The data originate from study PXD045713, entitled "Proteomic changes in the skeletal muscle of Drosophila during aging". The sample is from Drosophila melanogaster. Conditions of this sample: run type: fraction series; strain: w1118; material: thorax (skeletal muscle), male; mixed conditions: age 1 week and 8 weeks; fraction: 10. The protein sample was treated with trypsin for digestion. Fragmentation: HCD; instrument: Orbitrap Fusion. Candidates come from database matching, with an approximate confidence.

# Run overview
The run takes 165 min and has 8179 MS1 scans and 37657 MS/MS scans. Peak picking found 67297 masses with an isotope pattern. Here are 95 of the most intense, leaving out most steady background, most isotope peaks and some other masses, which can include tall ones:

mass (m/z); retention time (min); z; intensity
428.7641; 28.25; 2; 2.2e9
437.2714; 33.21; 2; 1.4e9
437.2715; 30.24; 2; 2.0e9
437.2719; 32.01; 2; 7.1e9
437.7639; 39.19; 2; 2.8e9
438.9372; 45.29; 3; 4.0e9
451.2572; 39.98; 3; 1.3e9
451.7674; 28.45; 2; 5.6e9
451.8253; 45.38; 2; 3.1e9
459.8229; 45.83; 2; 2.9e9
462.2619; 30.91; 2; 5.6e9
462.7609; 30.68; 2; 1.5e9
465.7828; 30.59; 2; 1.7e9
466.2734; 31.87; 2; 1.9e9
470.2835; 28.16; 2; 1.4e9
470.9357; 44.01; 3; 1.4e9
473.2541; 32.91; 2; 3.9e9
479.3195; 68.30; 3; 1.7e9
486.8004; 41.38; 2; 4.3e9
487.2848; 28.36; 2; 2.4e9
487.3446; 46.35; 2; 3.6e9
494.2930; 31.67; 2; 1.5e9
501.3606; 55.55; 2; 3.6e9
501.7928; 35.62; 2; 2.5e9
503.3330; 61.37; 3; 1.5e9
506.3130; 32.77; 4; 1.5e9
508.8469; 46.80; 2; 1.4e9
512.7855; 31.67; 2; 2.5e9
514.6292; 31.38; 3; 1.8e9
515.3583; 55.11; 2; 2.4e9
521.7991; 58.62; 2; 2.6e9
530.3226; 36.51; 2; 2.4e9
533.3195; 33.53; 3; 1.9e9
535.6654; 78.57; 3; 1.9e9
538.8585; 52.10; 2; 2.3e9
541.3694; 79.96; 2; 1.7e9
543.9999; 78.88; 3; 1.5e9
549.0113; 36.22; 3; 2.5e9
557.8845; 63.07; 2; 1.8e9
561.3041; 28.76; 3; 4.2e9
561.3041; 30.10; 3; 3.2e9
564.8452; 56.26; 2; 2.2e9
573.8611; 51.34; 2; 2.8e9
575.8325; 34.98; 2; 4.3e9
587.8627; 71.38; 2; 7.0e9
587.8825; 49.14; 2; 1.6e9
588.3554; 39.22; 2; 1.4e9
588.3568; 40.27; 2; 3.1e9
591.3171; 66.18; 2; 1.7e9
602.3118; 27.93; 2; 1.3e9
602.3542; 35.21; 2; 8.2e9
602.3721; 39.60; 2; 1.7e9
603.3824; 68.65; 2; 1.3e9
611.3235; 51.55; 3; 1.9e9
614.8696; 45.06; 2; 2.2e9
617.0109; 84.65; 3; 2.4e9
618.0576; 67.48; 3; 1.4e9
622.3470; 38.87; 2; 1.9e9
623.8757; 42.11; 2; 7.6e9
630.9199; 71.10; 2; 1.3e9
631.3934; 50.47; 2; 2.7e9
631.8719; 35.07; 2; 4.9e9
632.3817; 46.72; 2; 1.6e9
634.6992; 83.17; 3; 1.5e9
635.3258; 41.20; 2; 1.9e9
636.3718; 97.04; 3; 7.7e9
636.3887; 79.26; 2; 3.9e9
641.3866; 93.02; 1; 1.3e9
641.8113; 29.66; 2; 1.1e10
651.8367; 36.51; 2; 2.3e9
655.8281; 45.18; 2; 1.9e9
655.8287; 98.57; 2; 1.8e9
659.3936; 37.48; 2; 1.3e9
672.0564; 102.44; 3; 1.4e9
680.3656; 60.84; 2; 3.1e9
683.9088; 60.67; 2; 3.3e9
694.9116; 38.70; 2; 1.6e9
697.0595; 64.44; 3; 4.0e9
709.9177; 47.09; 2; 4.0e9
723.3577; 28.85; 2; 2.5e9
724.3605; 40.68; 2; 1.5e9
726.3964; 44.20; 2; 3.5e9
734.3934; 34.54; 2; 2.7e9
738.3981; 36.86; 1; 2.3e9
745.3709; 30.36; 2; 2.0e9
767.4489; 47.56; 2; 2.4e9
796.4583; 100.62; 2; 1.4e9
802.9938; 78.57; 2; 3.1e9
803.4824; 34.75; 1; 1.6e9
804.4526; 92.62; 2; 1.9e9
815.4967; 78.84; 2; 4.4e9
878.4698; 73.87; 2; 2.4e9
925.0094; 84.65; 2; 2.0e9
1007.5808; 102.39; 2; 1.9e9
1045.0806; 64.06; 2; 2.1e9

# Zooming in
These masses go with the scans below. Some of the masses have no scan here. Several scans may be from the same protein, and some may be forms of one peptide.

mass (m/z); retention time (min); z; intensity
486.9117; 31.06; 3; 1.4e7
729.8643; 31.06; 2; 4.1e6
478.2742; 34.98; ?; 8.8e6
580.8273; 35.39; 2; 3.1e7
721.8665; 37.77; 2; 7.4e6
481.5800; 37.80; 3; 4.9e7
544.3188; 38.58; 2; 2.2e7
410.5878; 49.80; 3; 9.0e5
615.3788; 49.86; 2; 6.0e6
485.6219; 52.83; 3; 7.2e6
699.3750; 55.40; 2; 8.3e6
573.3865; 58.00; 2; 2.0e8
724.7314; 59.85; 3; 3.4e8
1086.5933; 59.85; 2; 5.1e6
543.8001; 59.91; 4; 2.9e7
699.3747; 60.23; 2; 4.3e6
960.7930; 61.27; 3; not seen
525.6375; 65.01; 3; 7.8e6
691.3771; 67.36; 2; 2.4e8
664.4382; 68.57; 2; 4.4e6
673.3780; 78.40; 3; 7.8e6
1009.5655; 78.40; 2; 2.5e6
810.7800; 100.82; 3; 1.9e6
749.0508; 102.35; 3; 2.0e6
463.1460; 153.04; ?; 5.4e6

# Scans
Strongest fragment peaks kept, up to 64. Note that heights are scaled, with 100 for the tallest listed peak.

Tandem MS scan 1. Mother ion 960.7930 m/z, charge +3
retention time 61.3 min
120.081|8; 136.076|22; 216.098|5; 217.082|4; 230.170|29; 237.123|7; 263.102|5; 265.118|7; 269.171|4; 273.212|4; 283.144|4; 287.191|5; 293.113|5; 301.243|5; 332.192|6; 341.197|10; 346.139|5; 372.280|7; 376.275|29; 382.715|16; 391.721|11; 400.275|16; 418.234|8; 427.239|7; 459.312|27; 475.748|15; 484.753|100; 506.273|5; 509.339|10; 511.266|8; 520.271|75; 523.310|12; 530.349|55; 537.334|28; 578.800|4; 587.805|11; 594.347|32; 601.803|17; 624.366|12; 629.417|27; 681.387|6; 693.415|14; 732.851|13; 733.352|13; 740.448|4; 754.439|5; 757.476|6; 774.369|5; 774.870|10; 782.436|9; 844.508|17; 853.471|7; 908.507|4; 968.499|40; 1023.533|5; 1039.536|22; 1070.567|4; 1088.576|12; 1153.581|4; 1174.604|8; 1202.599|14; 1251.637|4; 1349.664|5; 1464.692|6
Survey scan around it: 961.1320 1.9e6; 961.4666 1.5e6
Assignment: (+229.16)-GLHSGTADAYFDTYEDSQVAM(+15.99)K(+229.16)
P(correct): 99%
From: Glorund, isoform D (glo, A0ACD4DAT6)
Ion assignments: 376.275 [y_1], 523.310 [y_2], 594.347 [y_3], 693.415 [y_4], 908.507 [y_6], 1023.533 [y_7], 287.191 [b_1], 400.275 [b_2], 537.334 [b_3], 269.171 [b_3^2+], 624.366 [b_4], 681.387 [b_5], 341.197 [b_5^2+], 782.436 [b_6], 391.721 [b_6^2+], 853.471 [b_7], 427.239 [b_7^2+], 968.499 [b_8], 484.753 [b_8^2+], 1039.536 [b_9], 520.271 [b_9^2+], 1202.599 [b_10], 601.803 [b_10^2+], 1349.664 [b_11], 1464.692 [b_12], 732.851 [b_12^2+], 459.312 [y_2-CH4SO], 530.349 [y_3-CH4SO], 629.417 [y_4-CH4SO], 757.476 [y_5-CH4SO], 844.508 [y_6-CH4SO], 1088.576 [y_8-CH4SO], 1251.637 [y_9-CH4SO], 332.192 [b_5-H2O^2+], 382.715 [b_6-H2O^2+], 418.234 [b_7-H2O^2+], 475.748 [b_8-H2O^2+], 511.266 [b_9-H2O^2+], 774.369 [b_13-H2O^2+], 372.280 [a_2], 509.339 [a_3], 754.439 [a_6], 1174.604 [a_10], 216.098 [internal SQ], 217.082 [internal DT], 237.123 [internal TY-CO], 263.102 [internal FD], 265.118 [internal TY], 293.113 [internal YE], 120.081 [F immonium], 136.076 [Y immonium], 230.170 [tag ion], 733.352 [b_12^2+ M+1], 774.870 [b_13-H2O^2+ M+1]

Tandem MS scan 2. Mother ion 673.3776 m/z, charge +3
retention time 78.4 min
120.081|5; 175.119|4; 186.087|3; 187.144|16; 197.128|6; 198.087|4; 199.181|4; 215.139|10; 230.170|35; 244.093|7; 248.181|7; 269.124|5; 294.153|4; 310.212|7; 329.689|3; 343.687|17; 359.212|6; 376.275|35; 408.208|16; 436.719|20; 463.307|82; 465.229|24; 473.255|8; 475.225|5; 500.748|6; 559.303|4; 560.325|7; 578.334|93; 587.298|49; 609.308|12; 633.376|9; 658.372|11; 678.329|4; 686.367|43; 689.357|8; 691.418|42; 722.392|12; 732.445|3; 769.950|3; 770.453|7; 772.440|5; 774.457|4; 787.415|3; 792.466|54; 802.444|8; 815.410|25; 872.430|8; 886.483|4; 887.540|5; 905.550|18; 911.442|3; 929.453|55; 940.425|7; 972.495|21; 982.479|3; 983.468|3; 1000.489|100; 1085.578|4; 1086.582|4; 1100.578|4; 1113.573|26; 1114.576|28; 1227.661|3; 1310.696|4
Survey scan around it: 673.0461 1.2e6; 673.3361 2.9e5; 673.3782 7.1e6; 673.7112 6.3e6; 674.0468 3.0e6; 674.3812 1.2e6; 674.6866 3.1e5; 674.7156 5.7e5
Assignment: (+229.16)-ENNVEGGALLTLDSK(+229.16)
P(correct): 99%
From: Neurabin-1 (Spn, M9NFI9)
Ion assignments: 376.275 [y_1], 463.307 [y_2], 578.334 [y_3], 691.418 [y_4], 792.466 [y_5], 905.550 [y_6], 359.212 [b_1], 473.255 [b_2], 587.298 [b_3], 686.367 [b_4], 815.410 [b_5], 872.430 [b_6], 929.453 [b_7], 1000.489 [b_8], 1113.573 [b_9], 560.325 [y_3-H2O], 774.457 [y_5-H2O], 887.540 [y_6-H2O], 658.372 [y_11-NH3^2+], 911.442 [b_7-H2O], 982.479 [b_8-H2O], 983.468 [b_8-NH3], 559.303 [a_3], 787.415 [a_5], 972.495 [a_8], 1085.578 [a_9], 186.087 [internal GGA], 187.144 [internal LT-CO], 197.128 [internal LT-H2O], 215.139 [internal LT], 244.093 [internal EGG], 230.170 [tag ion], 1086.582 [a_9 M+1], 1114.576 [b_9 M+1]

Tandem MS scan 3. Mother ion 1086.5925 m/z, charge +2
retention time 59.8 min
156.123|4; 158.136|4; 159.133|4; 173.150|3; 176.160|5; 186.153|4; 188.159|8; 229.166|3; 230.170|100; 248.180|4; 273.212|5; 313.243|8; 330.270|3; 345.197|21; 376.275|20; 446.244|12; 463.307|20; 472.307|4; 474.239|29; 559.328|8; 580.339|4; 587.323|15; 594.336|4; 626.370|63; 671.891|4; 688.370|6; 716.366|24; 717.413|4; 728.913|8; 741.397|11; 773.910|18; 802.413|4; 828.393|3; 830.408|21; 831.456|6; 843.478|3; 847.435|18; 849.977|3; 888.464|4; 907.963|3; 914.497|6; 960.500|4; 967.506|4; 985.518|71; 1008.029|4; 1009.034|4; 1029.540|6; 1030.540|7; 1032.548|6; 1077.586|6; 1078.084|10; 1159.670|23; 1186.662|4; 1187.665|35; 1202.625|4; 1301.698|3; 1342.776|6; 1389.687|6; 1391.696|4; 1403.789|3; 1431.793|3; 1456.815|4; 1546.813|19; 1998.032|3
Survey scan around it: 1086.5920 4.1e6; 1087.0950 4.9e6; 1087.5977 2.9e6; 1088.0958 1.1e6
Assignment: (+229.16)-DELENK(+229.16)PFDYSK(+229.16)
P(correct): 99%
From: MICOS complex subunit Mic60 (Mitofilin, P91928)
Ion assignments: 376.275 [y_1], 463.307 [y_2], 626.370 [y_3], 741.397 [y_4], 888.464 [y_5], 985.518 [y_6], 1342.776 [y_7], 671.891 [y_7^2+], 1456.815 [y_8], 728.913 [y_8^2+], 849.977 [y_10^2+], 914.497 [y_11^2+], 345.197 [b_1], 474.239 [b_2], 587.323 [b_3], 716.366 [b_4], 830.408 [b_5], 1187.665 [b_6], 594.336 [b_6^2+], 1431.793 [b_8], 1546.813 [b_9], 773.910 [b_9^2+], 967.506 [y_6-H2O], 446.244 [a_2], 559.328 [a_3], 688.370 [a_4], 802.413 [a_5], 1159.670 [a_6], 1403.789 [a_8], 1077.586 [p-H2O^2+], 1078.084 [p-NH3^2+], 472.307 [internal NK(+229.16)], 717.413 [internal K(+229.16)PFD], 230.170 [tag ion]

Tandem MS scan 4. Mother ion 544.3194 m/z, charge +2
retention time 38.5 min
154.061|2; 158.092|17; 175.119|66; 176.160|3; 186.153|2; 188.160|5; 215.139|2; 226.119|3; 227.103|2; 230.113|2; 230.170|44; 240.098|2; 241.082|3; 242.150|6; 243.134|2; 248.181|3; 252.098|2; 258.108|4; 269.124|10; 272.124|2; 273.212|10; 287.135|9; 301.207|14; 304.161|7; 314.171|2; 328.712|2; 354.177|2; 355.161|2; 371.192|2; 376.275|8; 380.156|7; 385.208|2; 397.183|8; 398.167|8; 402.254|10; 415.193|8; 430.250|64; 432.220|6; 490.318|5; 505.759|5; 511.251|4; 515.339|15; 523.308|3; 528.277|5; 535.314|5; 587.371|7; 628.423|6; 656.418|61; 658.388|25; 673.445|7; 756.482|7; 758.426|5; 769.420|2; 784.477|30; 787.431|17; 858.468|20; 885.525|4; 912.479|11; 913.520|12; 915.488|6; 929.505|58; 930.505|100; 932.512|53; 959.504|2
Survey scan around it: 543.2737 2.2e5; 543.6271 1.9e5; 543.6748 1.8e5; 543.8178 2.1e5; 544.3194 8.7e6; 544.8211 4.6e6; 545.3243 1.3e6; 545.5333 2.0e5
Assignment: (+229.16)-AEILQER
P(correct): 60%
From: Serine/threonine-protein phosphatase 2A activator (Ptpa, Q9VQQ0), if the peptide is right
Ion assignments: 175.119 [y_1], 304.161 [y_2], 432.220 [y_3], 658.388 [y_5], 787.431 [y_6], 301.207 [b_1], 430.250 [b_2], 656.418 [b_4], 784.477 [b_5], 913.520 [b_6], 158.092 [y_1-NH3], 287.135 [y_2-NH3], 415.193 [y_3-NH3], 528.277 [y_4-NH3], 769.420 [y_6-H2O], 273.212 [a_1], 402.254 [a_2], 515.339 [a_3], 628.423 [a_4], 756.482 [a_5], 885.525 [a_6], 535.314 [p-H2O^2+], 215.139 [internal EI-CO], 230.113 [internal QE-CO], 240.098 [internal QE-H2O], 242.150 [internal LQ], 243.134 [internal EI], 258.108 [internal QE], 371.192 [internal LQE], 230.170 [tag ion]

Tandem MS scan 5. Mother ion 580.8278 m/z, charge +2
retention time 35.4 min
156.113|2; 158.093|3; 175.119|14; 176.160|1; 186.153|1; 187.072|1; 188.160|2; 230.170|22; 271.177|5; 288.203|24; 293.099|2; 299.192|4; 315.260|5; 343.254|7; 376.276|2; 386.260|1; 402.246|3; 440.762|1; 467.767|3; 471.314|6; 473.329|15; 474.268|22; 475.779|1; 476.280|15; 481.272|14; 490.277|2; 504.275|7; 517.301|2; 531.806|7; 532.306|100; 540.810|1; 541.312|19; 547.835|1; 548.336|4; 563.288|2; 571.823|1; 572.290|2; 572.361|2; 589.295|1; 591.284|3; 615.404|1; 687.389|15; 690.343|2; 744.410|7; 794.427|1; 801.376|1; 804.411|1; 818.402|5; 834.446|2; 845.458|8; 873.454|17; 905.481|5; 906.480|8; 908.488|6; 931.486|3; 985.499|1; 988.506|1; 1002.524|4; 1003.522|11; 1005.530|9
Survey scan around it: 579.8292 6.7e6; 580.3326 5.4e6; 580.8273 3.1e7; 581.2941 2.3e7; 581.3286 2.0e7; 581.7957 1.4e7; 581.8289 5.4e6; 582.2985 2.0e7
Assignment: (+229.16)-LQTDGELR
P(correct): 99%
From: MICOS complex subunit Mic60 (Mitofilin, P91928)
Ion assignments: 175.119 [y_1], 288.203 [y_2], 474.268 [y_4], 589.295 [y_5], 690.343 [y_6], 818.402 [y_7], 343.254 [b_1], 471.314 [b_2], 572.361 [b_3], 687.389 [b_4], 744.410 [b_5], 873.454 [b_6], 158.093 [y_1-NH3], 271.177 [y_2-NH3], 801.376 [y_7-NH3], 315.260 [a_1], 845.458 [a_6], 571.823 [p-H2O^2+], 230.170 [tag ion]

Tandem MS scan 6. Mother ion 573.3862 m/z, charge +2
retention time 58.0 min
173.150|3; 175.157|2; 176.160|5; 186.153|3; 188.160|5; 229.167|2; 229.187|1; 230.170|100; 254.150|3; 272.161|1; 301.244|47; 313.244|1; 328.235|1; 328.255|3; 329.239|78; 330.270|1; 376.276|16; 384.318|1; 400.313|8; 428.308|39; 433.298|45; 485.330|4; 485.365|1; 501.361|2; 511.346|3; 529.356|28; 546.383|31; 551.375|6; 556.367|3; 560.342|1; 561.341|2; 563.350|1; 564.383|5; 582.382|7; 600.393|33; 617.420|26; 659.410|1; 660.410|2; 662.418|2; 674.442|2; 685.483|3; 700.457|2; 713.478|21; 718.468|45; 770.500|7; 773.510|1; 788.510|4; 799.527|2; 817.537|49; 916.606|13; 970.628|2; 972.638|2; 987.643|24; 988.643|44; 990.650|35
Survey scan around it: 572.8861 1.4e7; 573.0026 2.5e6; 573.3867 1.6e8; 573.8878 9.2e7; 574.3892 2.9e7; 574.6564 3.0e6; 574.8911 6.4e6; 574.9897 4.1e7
Assignment: (+229.16)-VVTALGK(+229.16)
P(correct): 99%
From: LIM domain-containing protein (stck, Q8INQ9)
Ion assignments: 376.276 [y_1], 433.298 [y_2], 546.383 [y_3], 617.420 [y_4], 718.468 [y_5], 817.537 [y_6], 329.239 [b_1], 428.308 [b_2], 529.356 [b_3], 600.393 [b_4], 713.478 [b_5], 770.500 [b_6], 700.457 [y_5-H2O], 799.527 [y_6-H2O], 511.346 [b_3-H2O], 582.382 [b_4-H2O], 301.244 [a_1], 400.313 [a_2], 501.361 [a_3], 685.483 [a_5], 564.383 [p-H2O^2+], 254.150 [internal VTA-H2O], 272.161 [internal VTA], 230.170 [tag ion]

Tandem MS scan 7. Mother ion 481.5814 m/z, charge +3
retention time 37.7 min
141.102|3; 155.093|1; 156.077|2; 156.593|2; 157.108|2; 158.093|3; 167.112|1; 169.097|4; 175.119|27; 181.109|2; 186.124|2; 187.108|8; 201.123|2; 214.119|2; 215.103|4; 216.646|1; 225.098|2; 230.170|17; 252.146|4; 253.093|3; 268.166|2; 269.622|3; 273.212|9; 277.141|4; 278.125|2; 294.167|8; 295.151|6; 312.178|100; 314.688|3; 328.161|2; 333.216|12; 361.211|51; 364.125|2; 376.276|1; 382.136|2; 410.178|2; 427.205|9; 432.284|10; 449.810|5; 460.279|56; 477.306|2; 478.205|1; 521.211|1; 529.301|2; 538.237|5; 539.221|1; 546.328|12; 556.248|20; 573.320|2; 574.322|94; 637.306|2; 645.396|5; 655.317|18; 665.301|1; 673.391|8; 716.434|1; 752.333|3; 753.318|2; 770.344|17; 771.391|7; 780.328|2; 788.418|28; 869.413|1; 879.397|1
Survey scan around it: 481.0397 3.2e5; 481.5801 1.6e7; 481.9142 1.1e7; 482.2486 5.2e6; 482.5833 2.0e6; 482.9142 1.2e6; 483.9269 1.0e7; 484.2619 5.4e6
Assignment: (+229.16)-MVNVDVEDHR
P(correct): 99%
From: GH01724p (p47, Q7K3Z3)
Ion assignments: 175.119 [y_1], 312.178 [y_2], 156.593 [y_2^2+], 427.205 [y_3], 556.248 [y_4], 655.317 [y_5], 328.161 [y_5^2+], 770.344 [y_6], 869.413 [y_7], 361.211 [b_1], 460.279 [b_2], 574.322 [b_3], 673.391 [b_4], 788.418 [b_5], 157.108 [y_1-H2O], 158.093 [y_1-NH3], 294.167 [y_2-H2O], 295.151 [y_2-NH3], 410.178 [y_3-NH3], 538.237 [y_4-H2O], 539.221 [y_4-NH3], 269.622 [y_4-H2O^2+], 637.306 [y_5-H2O], 752.333 [y_6-H2O], 753.318 [y_6-NH3], 771.391 [b_5-NH3], 333.216 [a_1], 432.284 [a_2], 546.328 [a_3], 645.396 [a_4], 186.124 [internal VN-CO], 187.108 [internal VD-CO], 214.119 [internal VN], 215.103 [internal VD], 225.098 [internal DH-CO], 253.093 [internal DH], 364.125 [internal EDH-H2O], 382.136 [internal EDH], 230.170 [tag ion]

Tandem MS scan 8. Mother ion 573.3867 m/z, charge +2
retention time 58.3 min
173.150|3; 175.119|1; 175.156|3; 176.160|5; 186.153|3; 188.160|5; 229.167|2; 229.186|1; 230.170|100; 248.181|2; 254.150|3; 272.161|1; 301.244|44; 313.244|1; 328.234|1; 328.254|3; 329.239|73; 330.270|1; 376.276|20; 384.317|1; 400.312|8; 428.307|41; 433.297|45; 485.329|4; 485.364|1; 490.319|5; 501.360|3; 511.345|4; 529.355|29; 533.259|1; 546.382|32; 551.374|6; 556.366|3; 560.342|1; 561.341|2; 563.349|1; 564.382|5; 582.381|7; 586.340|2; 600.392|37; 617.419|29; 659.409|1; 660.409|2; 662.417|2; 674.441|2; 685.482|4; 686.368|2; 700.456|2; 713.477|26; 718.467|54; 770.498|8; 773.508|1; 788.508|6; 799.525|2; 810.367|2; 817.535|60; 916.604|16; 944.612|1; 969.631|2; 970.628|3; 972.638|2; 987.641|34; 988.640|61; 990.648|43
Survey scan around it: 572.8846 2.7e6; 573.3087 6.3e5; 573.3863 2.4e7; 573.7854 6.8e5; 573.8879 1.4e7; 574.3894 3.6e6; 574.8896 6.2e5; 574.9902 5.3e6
Same precursor as scan 6 and at about the same time. Shared peaks include scan 6's b_5, b_6, y_1, y_2, y_3, y_4, y_5 and y_6.
Assignment: (+229.16)-VVTALGK(+229.16)
P(correct): 99%
From: LIM domain-containing protein (stck, Q8INQ9)
Ion assignments: 376.276 [y_1], 433.297 [y_2], 546.382 [y_3], 617.419 [y_4], 718.467 [y_5], 817.535 [y_6], 329.239 [b_1], 428.307 [b_2], 529.355 [b_3], 600.392 [b_4], 713.477 [b_5], 770.498 [b_6], 700.456 [y_5-H2O], 799.525 [y_6-H2O], 511.345 [b_3-H2O], 582.381 [b_4-H2O], 301.244 [a_1], 400.312 [a_2], 501.360 [a_3], 685.482 [a_5], 564.382 [p-H2O^2+], 254.150 [internal VTA-H2O], 272.161 [internal VTA], 230.170 [tag ion]

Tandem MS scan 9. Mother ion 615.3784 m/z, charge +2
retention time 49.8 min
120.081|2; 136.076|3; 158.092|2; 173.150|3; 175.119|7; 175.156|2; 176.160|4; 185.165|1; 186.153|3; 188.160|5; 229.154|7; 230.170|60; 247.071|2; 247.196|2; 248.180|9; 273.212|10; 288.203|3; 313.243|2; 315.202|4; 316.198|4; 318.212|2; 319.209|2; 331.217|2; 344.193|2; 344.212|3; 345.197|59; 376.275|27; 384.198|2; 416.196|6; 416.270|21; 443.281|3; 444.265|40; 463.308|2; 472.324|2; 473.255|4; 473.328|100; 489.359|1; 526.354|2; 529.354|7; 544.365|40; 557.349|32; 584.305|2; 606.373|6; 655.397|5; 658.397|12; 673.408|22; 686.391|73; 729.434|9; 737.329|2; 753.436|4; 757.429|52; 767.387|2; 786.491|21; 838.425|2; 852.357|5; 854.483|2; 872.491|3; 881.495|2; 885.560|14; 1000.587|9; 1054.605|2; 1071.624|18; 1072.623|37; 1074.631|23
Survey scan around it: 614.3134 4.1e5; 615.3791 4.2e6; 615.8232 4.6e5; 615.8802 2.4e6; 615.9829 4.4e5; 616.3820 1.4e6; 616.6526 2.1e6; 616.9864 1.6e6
Assignment: (+229.16)-DVLEAPK(+229.16)
P(correct): 99%
From: Neurabin-1 (Spn, M9NFI9)
Ion assignments: 376.275 [y_1], 473.328 [y_2], 544.365 [y_3], 673.408 [y_4], 786.491 [y_5], 885.560 [y_6], 443.281 [y_6^2+], 345.197 [b_1], 444.265 [b_2], 557.349 [b_3], 686.391 [b_4], 757.429 [b_5], 854.483 [b_6], 526.354 [y_3-H2O], 655.397 [y_4-H2O], 416.270 [a_2], 529.354 [a_3], 658.397 [a_4], 729.434 [a_5], 606.373 [p-H2O^2+], 230.170 [tag ion]

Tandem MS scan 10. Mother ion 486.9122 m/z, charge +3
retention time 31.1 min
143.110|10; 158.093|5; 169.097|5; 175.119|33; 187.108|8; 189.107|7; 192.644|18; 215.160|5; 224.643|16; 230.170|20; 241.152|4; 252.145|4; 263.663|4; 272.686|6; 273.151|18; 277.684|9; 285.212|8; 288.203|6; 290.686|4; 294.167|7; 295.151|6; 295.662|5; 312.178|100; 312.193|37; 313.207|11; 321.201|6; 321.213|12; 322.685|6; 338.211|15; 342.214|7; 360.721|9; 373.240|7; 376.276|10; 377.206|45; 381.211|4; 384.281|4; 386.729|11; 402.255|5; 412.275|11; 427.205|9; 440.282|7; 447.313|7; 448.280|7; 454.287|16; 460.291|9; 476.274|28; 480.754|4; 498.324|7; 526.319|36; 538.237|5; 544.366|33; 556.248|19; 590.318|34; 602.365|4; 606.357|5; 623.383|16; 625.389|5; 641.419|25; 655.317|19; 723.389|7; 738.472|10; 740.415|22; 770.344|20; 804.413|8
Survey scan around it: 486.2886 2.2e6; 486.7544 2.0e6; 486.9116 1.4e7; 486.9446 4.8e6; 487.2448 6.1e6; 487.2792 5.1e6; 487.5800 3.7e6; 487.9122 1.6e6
Relative to scan 7, the neutral mass is about 15.99 Da heavier. Shared peaks include that scan's y_1, y_2, y_3, y_4, y_5 and y_6. Moved by the same mass: that scan's b_1 to 377.206, b_2 to 476.274, b_3 to 590.318, b_5 to 804.413.
Assignment: (+229.16)-M(+15.99)VNVDVEDHR
P(correct): 99%
From: GH01724p (p47, Q7K3Z3)
Ion assignments: 175.119 [y_1], 312.178 [y_2], 427.205 [y_3], 556.248 [y_4], 655.317 [y_5], 770.344 [y_6], 377.206 [b_1], 476.274 [b_2], 590.318 [b_3], 804.413 [b_5], 158.093 [y_1-NH3], 294.167 [y_2-H2O], 295.151 [y_2-NH3], 538.237 [y_4-H2O], 412.275 [b_2-CH4SO], 526.319 [b_3-CH4SO], 625.389 [b_4-CH4SO], 740.415 [b_5-CH4SO], 448.280 [a_2], 230.170 [tag ion]

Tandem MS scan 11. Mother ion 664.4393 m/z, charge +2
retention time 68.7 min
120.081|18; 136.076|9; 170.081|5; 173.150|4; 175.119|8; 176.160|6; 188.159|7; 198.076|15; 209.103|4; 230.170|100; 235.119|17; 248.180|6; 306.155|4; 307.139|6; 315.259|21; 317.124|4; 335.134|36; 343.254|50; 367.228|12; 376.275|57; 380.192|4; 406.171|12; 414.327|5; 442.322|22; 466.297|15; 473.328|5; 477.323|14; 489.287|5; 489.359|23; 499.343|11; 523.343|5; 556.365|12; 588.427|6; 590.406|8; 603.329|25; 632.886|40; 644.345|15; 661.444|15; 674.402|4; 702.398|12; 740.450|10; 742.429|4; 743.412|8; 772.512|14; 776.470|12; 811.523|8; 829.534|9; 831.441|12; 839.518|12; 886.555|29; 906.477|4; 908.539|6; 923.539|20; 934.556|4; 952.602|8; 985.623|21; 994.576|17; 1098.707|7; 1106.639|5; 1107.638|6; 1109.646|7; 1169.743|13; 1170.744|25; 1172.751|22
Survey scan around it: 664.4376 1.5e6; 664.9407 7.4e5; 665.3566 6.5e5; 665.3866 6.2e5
Assignment: (+229.16)-LVGGPSVIK(+229.16)
P(correct): 99%
From: UDP-glucuronic acid decarboxylase 1 (Uxs, Q9VSE8)
Ion assignments: 376.275 [y_1], 489.359 [y_2], 588.427 [y_3], 772.512 [y_5], 829.534 [y_6], 886.555 [y_7], 985.623 [y_8], 343.254 [b_1], 442.322 [b_2], 499.343 [b_3], 556.365 [b_4], 740.450 [b_6], 839.518 [b_7], 952.602 [b_8], 811.523 [y_6-H2O], 315.259 [a_1], 414.327 [a_2], 230.170 [tag ion]

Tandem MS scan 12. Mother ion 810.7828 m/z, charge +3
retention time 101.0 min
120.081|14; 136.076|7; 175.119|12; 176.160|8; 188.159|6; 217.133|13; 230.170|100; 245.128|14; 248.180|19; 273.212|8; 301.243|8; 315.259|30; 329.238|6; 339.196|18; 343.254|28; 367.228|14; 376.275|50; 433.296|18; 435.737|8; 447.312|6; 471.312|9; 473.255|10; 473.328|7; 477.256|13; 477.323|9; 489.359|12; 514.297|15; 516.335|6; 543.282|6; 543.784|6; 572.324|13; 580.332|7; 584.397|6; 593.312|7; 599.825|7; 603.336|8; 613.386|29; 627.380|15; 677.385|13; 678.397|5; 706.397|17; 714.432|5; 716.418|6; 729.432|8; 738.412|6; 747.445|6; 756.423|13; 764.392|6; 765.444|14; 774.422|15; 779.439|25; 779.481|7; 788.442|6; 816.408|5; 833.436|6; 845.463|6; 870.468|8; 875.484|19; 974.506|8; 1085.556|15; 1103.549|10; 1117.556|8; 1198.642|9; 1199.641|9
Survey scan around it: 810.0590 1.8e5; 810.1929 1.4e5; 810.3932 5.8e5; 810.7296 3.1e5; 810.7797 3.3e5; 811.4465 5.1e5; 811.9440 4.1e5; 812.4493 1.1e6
Assignment: (+229.16)-HFIENTNLPFLPTPM(+15.99)GK(+229.16)
P(correct): 99%
From: 2-hydroxyacyl-CoA lyase (Hacl, Q7K3B7)
Ion assignments: 376.275 [y_1], 433.296 [y_2], 580.332 [y_3], 677.385 [y_4], 339.196 [y_4^2+], 875.484 [y_6], 367.228 [b_1], 514.297 [b_2], 627.380 [b_3], 756.423 [b_4], 870.468 [b_5], 435.737 [b_5^2+], 1085.556 [b_7], 543.282 [b_7^2+], 1198.642 [b_8], 599.825 [b_8^2+], 516.335 [y_3-CH4SO], 613.386 [y_4-CH4SO], 714.432 [y_5-CH4SO], 738.412 [b_4-H2O], 477.256 [b_6-H2O^2+], 120.081 [F immonium], 230.170 [tag ion], 543.784 [b_7^2+ M+1], 1199.641 [b_8 M+1]

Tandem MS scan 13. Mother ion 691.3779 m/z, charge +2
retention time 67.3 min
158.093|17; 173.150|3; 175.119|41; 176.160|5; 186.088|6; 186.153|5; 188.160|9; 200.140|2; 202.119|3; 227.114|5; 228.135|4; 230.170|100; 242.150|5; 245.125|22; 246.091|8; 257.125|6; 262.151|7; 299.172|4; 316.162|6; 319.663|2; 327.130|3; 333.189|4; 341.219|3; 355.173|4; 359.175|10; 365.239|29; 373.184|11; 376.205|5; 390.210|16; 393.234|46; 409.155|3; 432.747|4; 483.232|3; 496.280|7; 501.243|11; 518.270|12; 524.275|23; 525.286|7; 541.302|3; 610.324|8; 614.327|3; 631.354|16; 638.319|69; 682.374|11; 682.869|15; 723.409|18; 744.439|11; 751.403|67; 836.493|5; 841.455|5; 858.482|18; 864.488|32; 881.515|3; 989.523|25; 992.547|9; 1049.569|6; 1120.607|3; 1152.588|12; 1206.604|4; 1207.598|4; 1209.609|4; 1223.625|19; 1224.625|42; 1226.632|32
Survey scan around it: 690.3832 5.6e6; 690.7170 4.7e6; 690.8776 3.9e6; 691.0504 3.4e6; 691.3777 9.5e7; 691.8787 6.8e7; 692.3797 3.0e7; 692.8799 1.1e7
Assignment: (+229.16)-YMNLLQGASR
P(correct): 99%
From: MICOS complex subunit Mic60 (Mitofilin, P91928)
Ion assignments: 175.119 [y_1], 262.151 [y_2], 333.189 [y_3], 390.210 [y_4], 518.270 [y_5], 631.354 [y_6], 744.439 [y_7], 858.482 [y_8], 989.523 [y_9], 393.234 [b_1], 524.275 [b_2], 638.319 [b_3], 751.403 [b_4], 864.488 [b_5], 992.547 [b_6], 1049.569 [b_7], 1120.607 [b_8], 158.093 [y_1-NH3], 245.125 [y_2-NH3], 316.162 [y_3-NH3], 373.184 [y_4-NH3], 501.243 [y_5-NH3], 614.327 [y_6-NH3], 841.455 [y_8-NH3], 365.239 [a_1], 496.280 [a_2], 610.324 [a_3], 723.409 [a_4], 836.493 [a_5], 682.374 [p-H2O^2+], 682.869 [p-NH3^2+], 186.088 [internal QG], 200.140 [internal NL-CO], 228.135 [internal NL], 242.150 [internal LQ], 246.091 [internal MN], 257.125 [internal QGA], 299.172 [internal LQG], 341.219 [internal NLL], 359.175 [internal MNL], 230.170 [tag ion]

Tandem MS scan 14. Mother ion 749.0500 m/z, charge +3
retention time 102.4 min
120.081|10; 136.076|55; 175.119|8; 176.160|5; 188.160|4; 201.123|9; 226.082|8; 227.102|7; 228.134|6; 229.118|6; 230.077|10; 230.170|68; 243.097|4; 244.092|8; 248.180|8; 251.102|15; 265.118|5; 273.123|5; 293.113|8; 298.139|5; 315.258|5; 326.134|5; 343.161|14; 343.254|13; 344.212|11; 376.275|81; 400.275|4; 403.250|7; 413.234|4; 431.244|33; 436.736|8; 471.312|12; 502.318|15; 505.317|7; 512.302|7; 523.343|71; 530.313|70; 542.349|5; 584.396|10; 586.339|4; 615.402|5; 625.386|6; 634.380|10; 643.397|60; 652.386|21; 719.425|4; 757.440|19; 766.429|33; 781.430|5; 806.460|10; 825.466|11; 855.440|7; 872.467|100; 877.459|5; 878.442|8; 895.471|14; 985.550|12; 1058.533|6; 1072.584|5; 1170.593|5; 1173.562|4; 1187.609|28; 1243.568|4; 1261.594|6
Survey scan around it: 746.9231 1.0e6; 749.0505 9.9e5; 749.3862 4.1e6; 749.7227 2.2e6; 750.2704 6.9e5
Assignment: (+229.16)-NSVLNDLSDYENEFK(+229.16)
P(correct): 99%
From: Uncharacterized protein, isoform A (Dmel\CG46466, A0A6H2EEL7)
Ion assignments: 376.275 [y_1], 523.343 [y_2], 652.386 [y_3], 766.429 [y_4], 895.471 [y_5], 1058.533 [y_6], 1173.562 [y_7], 344.212 [b_1], 431.244 [b_2], 530.313 [b_3], 643.397 [b_4], 757.440 [b_5], 872.467 [b_6], 985.550 [b_7], 1072.584 [b_8], 1187.609 [b_9], 634.380 [y_3-H2O], 877.459 [y_5-H2O], 878.442 [y_5-NH3], 1243.568 [y_8-NH3], 413.234 [b_2-H2O], 512.302 [b_3-H2O], 625.386 [b_4-H2O], 855.440 [b_6-NH3], 1170.593 [b_9-NH3], 403.250 [a_2], 502.318 [a_3], 615.402 [a_4], 201.123 [internal LS], 226.082 [internal EN-H2O], 228.134 [internal LN], 229.118 [internal DL], 230.077 [internal ND], 244.092 [internal EN], 265.118 [internal YE-CO], 293.113 [internal YE], 343.161 [internal LND], 120.081 [F immonium], 136.076 [Y immonium], 230.170 [tag ion]

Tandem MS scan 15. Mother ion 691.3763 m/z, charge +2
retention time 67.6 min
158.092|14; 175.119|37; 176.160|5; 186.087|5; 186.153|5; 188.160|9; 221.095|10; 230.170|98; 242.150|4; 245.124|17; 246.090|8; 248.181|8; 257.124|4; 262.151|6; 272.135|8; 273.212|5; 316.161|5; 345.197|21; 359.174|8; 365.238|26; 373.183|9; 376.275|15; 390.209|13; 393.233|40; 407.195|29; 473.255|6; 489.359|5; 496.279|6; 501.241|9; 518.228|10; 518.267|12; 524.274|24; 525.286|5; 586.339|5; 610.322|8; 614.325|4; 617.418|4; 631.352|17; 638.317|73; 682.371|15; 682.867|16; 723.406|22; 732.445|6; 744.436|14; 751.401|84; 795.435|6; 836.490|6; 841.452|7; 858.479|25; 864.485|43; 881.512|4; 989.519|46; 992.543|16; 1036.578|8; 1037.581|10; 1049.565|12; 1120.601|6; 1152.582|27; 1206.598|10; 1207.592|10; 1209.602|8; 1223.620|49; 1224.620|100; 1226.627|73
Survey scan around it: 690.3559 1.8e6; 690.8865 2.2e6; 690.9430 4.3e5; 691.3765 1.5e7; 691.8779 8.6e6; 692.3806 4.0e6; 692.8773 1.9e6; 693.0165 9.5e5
Same precursor as scan 13 and at about the same time. Recurring here: scan 13's y_1, y_2, y_4, y_5, y_6, y_7, y_8 and y_9.
Assignment: (+229.16)-YMNLLQGASR
P(correct): 99%
From: MICOS complex subunit Mic60 (Mitofilin, P91928)
Ion assignments: 175.119 [y_1], 262.151 [y_2], 390.209 [y_4], 518.267 [y_5], 631.352 [y_6], 744.436 [y_7], 858.479 [y_8], 989.519 [y_9], 393.233 [b_1], 524.274 [b_2], 638.317 [b_3], 751.401 [b_4], 864.485 [b_5], 992.543 [b_6], 1049.565 [b_7], 1120.601 [b_8], 158.092 [y_1-NH3], 245.124 [y_2-NH3], 316.161 [y_3-NH3], 373.183 [y_4-NH3], 501.241 [y_5-NH3], 614.325 [y_6-NH3], 841.452 [y_8-NH3], 365.238 [a_1], 496.279 [a_2], 610.322 [a_3], 723.406 [a_4], 836.490 [a_5], 682.371 [p-H2O^2+], 682.867 [p-NH3^2+], 186.087 [internal QG], 242.150 [internal LQ], 246.090 [internal MN], 257.124 [internal QGA], 359.174 [internal MNL], 230.170 [tag ion]

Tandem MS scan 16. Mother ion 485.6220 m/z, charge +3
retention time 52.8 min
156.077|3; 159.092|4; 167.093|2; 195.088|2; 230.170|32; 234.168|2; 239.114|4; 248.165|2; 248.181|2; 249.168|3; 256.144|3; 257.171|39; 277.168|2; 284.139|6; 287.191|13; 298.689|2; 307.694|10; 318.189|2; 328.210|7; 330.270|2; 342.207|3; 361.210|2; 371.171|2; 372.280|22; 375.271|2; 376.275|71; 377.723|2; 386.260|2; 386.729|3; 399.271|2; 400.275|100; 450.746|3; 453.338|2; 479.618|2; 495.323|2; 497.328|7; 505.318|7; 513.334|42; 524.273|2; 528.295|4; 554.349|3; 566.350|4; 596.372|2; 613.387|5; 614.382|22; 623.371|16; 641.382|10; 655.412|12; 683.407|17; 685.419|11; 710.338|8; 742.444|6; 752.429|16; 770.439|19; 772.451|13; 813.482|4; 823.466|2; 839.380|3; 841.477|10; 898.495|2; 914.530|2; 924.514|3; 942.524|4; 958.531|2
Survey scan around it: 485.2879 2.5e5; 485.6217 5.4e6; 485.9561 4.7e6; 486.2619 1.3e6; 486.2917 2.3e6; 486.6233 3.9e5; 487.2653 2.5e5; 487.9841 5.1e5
Assignment: (+229.16)-GLPWSATHK(+229.16)
P(correct): 99%
From: Glorund, isoform D (glo, A0ACD4DAT6)
Ion assignments: 376.275 [y_1], 513.334 [y_2], 257.171 [y_2^2+], 614.382 [y_3], 307.694 [y_3^2+], 685.419 [y_4], 772.451 [y_5], 386.729 [y_5^2+], 958.531 [y_6], 528.295 [y_7^2+], 287.191 [b_1], 400.275 [b_2], 497.328 [b_3], 683.407 [b_4], 770.439 [b_5], 841.477 [b_6], 942.524 [b_7], 495.323 [y_2-H2O], 596.372 [y_3-H2O], 298.689 [y_3-H2O^2+], 377.723 [y_5-H2O^2+], 752.429 [b_5-H2O], 823.466 [b_6-H2O], 924.514 [b_7-H2O], 372.280 [a_2], 655.412 [a_4], 742.444 [a_5], 813.482 [a_6], 914.530 [a_7], 479.618 [p-H2O^3+], 239.114 [internal TH], 256.144 [internal PW-CO], 284.139 [internal PW], 371.171 [internal PWS], 159.092 [W immonium], 230.170 [tag ion]

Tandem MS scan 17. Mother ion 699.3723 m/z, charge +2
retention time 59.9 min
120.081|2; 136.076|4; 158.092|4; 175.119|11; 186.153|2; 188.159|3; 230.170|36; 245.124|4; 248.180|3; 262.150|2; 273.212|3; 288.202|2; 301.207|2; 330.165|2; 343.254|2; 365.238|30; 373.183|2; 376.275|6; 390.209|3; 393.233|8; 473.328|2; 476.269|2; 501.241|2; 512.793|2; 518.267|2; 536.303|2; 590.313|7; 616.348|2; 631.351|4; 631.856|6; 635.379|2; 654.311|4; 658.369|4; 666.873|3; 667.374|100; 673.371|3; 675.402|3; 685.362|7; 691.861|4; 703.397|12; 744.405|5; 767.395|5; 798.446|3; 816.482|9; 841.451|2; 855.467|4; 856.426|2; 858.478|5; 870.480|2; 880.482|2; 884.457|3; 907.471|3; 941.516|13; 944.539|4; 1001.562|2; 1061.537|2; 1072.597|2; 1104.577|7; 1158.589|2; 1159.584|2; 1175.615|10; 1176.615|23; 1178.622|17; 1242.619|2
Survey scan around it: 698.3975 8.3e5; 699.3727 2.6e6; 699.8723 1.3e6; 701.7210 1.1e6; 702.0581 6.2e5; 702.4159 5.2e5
Relative to scan 13, the neutral mass is about 15.99 Da heavier. Shared peaks include that scan's b_1, y_1, y_2, y_4, y_5, y_6 and y_8. Moved by the same mass: that scan's b_3 to 654.311, b_4 to 767.395, b_5 to 880.482.
Assignment: (+229.16)-YM(+15.99)NLLQGASR
P(correct): 99%
From: MICOS complex subunit Mic60 (Mitofilin, P91928)
Ion assignments: 175.119 [y_1], 262.150 [y_2], 390.209 [y_4], 518.267 [y_5], 631.351 [y_6], 858.478 [y_8], 393.233 [b_1], 654.311 [b_3], 767.395 [b_4], 880.482 [b_5], 158.092 [y_1-NH3], 245.124 [y_2-NH3], 373.183 [y_4-NH3], 501.241 [y_5-NH3], 841.451 [y_8-NH3], 941.516 [y_9-CH4SO], 476.269 [b_2-CH4SO], 590.313 [b_3-CH4SO], 703.397 [b_4-CH4SO], 816.482 [b_5-CH4SO], 944.539 [b_6-CH4SO], 1001.562 [b_7-CH4SO], 1072.597 [b_8-CH4SO], 365.238 [a_1], 667.374 [p-CH4SO^2+], 136.076 [Y immonium], 230.170 [tag ion]

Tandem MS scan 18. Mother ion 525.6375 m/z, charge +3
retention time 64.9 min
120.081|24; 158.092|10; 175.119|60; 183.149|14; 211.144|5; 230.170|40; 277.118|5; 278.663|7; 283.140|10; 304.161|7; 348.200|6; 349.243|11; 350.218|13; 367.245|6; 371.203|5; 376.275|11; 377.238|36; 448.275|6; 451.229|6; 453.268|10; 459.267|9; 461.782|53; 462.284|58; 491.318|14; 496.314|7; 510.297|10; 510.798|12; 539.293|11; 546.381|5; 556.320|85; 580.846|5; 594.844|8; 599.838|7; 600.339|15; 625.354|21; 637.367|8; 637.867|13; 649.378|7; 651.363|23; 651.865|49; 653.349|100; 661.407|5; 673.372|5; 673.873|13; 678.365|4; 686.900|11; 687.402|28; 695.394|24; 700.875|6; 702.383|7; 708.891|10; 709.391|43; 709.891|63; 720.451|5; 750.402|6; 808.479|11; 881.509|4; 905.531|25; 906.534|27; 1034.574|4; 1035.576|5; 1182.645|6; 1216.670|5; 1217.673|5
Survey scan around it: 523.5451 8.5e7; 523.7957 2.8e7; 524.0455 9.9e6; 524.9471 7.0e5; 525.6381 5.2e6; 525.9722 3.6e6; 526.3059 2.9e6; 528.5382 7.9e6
Assignment: (+229.16)-FFEPIRPANVR
P(correct): 99%
From: Glorund, isoform D (glo, A0ACD4DAT6)
Ion assignments: 175.119 [y_1], 459.267 [y_4], 556.320 [y_5], 278.663 [y_5^2+], 461.782 [y_8^2+], 599.838 [y_10^2+], 377.238 [b_1], 653.349 [b_3], 750.402 [b_4], 510.297 [b_6^2+], 651.363 [b_9^2+], 158.092 [y_1-NH3], 371.203 [y_3-NH3], 539.293 [y_5-NH3], 695.394 [y_6-NH3], 348.200 [y_6-NH3^2+], 808.479 [y_7-NH3], 905.531 [y_8-NH3], 453.268 [y_8-NH3^2+], 1034.574 [y_9-NH3], 349.243 [a_1], 496.314 [a_2], 625.354 [a_3], 183.149 [internal PI-CO], 211.144 [internal PI], 277.118 [internal FE], 283.140 [internal PAN], 367.245 [internal PIR], 649.378 [internal PIRPAN], 120.081 [F immonium], 230.170 [tag ion], 462.284 [y_8^2+ M+1], 510.798 [b_6^2+ M+1], 906.534 [y_8-NH3 M+1], 1035.576 [y_9-NH3 M+1]

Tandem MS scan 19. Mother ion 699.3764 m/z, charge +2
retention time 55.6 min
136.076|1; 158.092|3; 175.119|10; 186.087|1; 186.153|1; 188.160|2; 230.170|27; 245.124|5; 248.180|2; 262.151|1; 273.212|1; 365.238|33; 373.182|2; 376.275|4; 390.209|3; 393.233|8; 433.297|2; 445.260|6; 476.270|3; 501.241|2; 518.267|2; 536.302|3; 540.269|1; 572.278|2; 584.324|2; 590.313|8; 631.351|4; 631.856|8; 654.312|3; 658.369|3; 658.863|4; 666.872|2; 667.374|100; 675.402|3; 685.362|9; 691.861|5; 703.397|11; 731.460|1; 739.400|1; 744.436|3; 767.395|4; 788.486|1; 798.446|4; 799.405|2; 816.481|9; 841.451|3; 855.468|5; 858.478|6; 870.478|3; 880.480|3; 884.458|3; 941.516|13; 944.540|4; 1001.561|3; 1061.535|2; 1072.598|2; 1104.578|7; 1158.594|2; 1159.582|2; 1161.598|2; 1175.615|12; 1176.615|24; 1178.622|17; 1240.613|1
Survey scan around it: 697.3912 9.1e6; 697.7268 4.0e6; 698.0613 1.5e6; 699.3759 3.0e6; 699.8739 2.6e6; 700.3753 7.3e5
The same precursor as scan 17, but 4 min earlier. Shared peaks include that scan's b_4, b_5, y_1, y_2, y_4, y_5, y_6 and y_8.
Assignment: (+229.16)-YM(+15.99)NLLQGASR
P(correct): 99%
From: MICOS complex subunit Mic60 (Mitofilin, P91928)
Ion assignments: 175.119 [y_1], 262.151 [y_2], 390.209 [y_4], 518.267 [y_5], 631.351 [y_6], 744.436 [y_7], 858.478 [y_8], 393.233 [b_1], 540.269 [b_2], 654.312 [b_3], 767.395 [b_4], 880.480 [b_5], 158.092 [y_1-NH3], 245.124 [y_2-NH3], 373.182 [y_4-NH3], 501.241 [y_5-NH3], 841.451 [y_8-NH3], 941.516 [y_9-CH4SO], 476.270 [b_2-CH4SO], 590.313 [b_3-CH4SO], 703.397 [b_4-CH4SO], 816.481 [b_5-CH4SO], 944.540 [b_6-CH4SO], 1001.561 [b_7-CH4SO], 1072.598 [b_8-CH4SO], 365.238 [a_1], 739.400 [a_4], 667.374 [p-CH4SO^2+], 136.076 [Y immonium], 230.170 [tag ion]

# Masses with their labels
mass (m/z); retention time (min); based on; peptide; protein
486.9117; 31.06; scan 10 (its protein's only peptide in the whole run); (+229.16)-M(+15.99)VNVDVEDHR; p47 (rests on one peptide)
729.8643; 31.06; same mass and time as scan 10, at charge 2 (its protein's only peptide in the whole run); (+229.16)-M(+15.99)VNVDVEDHR; p47 (rests on one peptide)
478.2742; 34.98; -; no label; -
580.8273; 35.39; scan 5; (+229.16)-LQTDGELR; Mitofilin
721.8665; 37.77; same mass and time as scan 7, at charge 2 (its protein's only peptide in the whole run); (+229.16)-MVNVDVEDHR; p47 (rests on one peptide)
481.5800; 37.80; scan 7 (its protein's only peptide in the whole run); (+229.16)-MVNVDVEDHR; p47 (rests on one peptide)
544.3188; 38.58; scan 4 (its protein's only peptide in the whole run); (+229.16)-AEILQER (uncertain); Ptpa, if the peptide is right (rests on one peptide)
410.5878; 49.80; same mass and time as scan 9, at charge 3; (+229.16)-DVLEAPK(+229.16); Spn
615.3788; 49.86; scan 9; (+229.16)-DVLEAPK(+229.16); Spn
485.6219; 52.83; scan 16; (+229.16)-GLPWSATHK(+229.16); glo
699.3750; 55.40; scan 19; (+229.16)-YM(+15.99)NLLQGASR; Mitofilin
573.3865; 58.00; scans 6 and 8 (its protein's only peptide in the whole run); (+229.16)-VVTALGK(+229.16); stck (rests on one peptide)
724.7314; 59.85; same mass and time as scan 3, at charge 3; (+229.16)-DELENK(+229.16)PFDYSK(+229.16); Mitofilin
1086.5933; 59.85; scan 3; (+229.16)-DELENK(+229.16)PFDYSK(+229.16); Mitofilin
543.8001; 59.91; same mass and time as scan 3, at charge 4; (+229.16)-DELENK(+229.16)PFDYSK(+229.16); Mitofilin
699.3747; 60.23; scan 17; (+229.16)-YM(+15.99)NLLQGASR; Mitofilin
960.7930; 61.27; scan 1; (+229.16)-GLHSGTADAYFDTYEDSQVAM(+15.99)K(+229.16); glo
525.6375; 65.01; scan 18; (+229.16)-FFEPIRPANVR; glo
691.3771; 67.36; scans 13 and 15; (+229.16)-YMNLLQGASR; Mitofilin
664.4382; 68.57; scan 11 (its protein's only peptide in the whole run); (+229.16)-LVGGPSVIK(+229.16); Uxs (rests on one peptide)
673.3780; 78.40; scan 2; (+229.16)-ENNVEGGALLTLDSK(+229.16); Spn
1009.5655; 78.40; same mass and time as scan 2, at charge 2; (+229.16)-ENNVEGGALLTLDSK(+229.16); Spn
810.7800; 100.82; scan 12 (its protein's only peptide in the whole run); (+229.16)-HFIENTNLPFLPTPM(+15.99)GK(+229.16); Hacl (rests on one peptide)
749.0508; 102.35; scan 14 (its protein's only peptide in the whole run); (+229.16)-NSVLNDLSDYENEFK(+229.16); Uncharacterized protein, isoform A (A0A6H2EEL7) (rests on one peptide)
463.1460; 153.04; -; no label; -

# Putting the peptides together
- Scans 1, 16 and 18: 3 peptides of Glorund, isoform D (glo, A0ACD4DAT6). These scans cover residues 55-63, 500-510 and 517-538 of its 586 residues.
- Scans 2 and 9: 2 peptides of Neurabin-1 (Spn, M9NFI9). These scans cover residues 1045-1051 and 2079-2093 of its 2148 residues.
- Scans 3, 5, 13, 15, 17 and 19: 3 peptides of MICOS complex subunit Mic60 (Mitofilin, P91928). These scans cover residues 409-416, 659-670 and 695-704 of its 739 residues.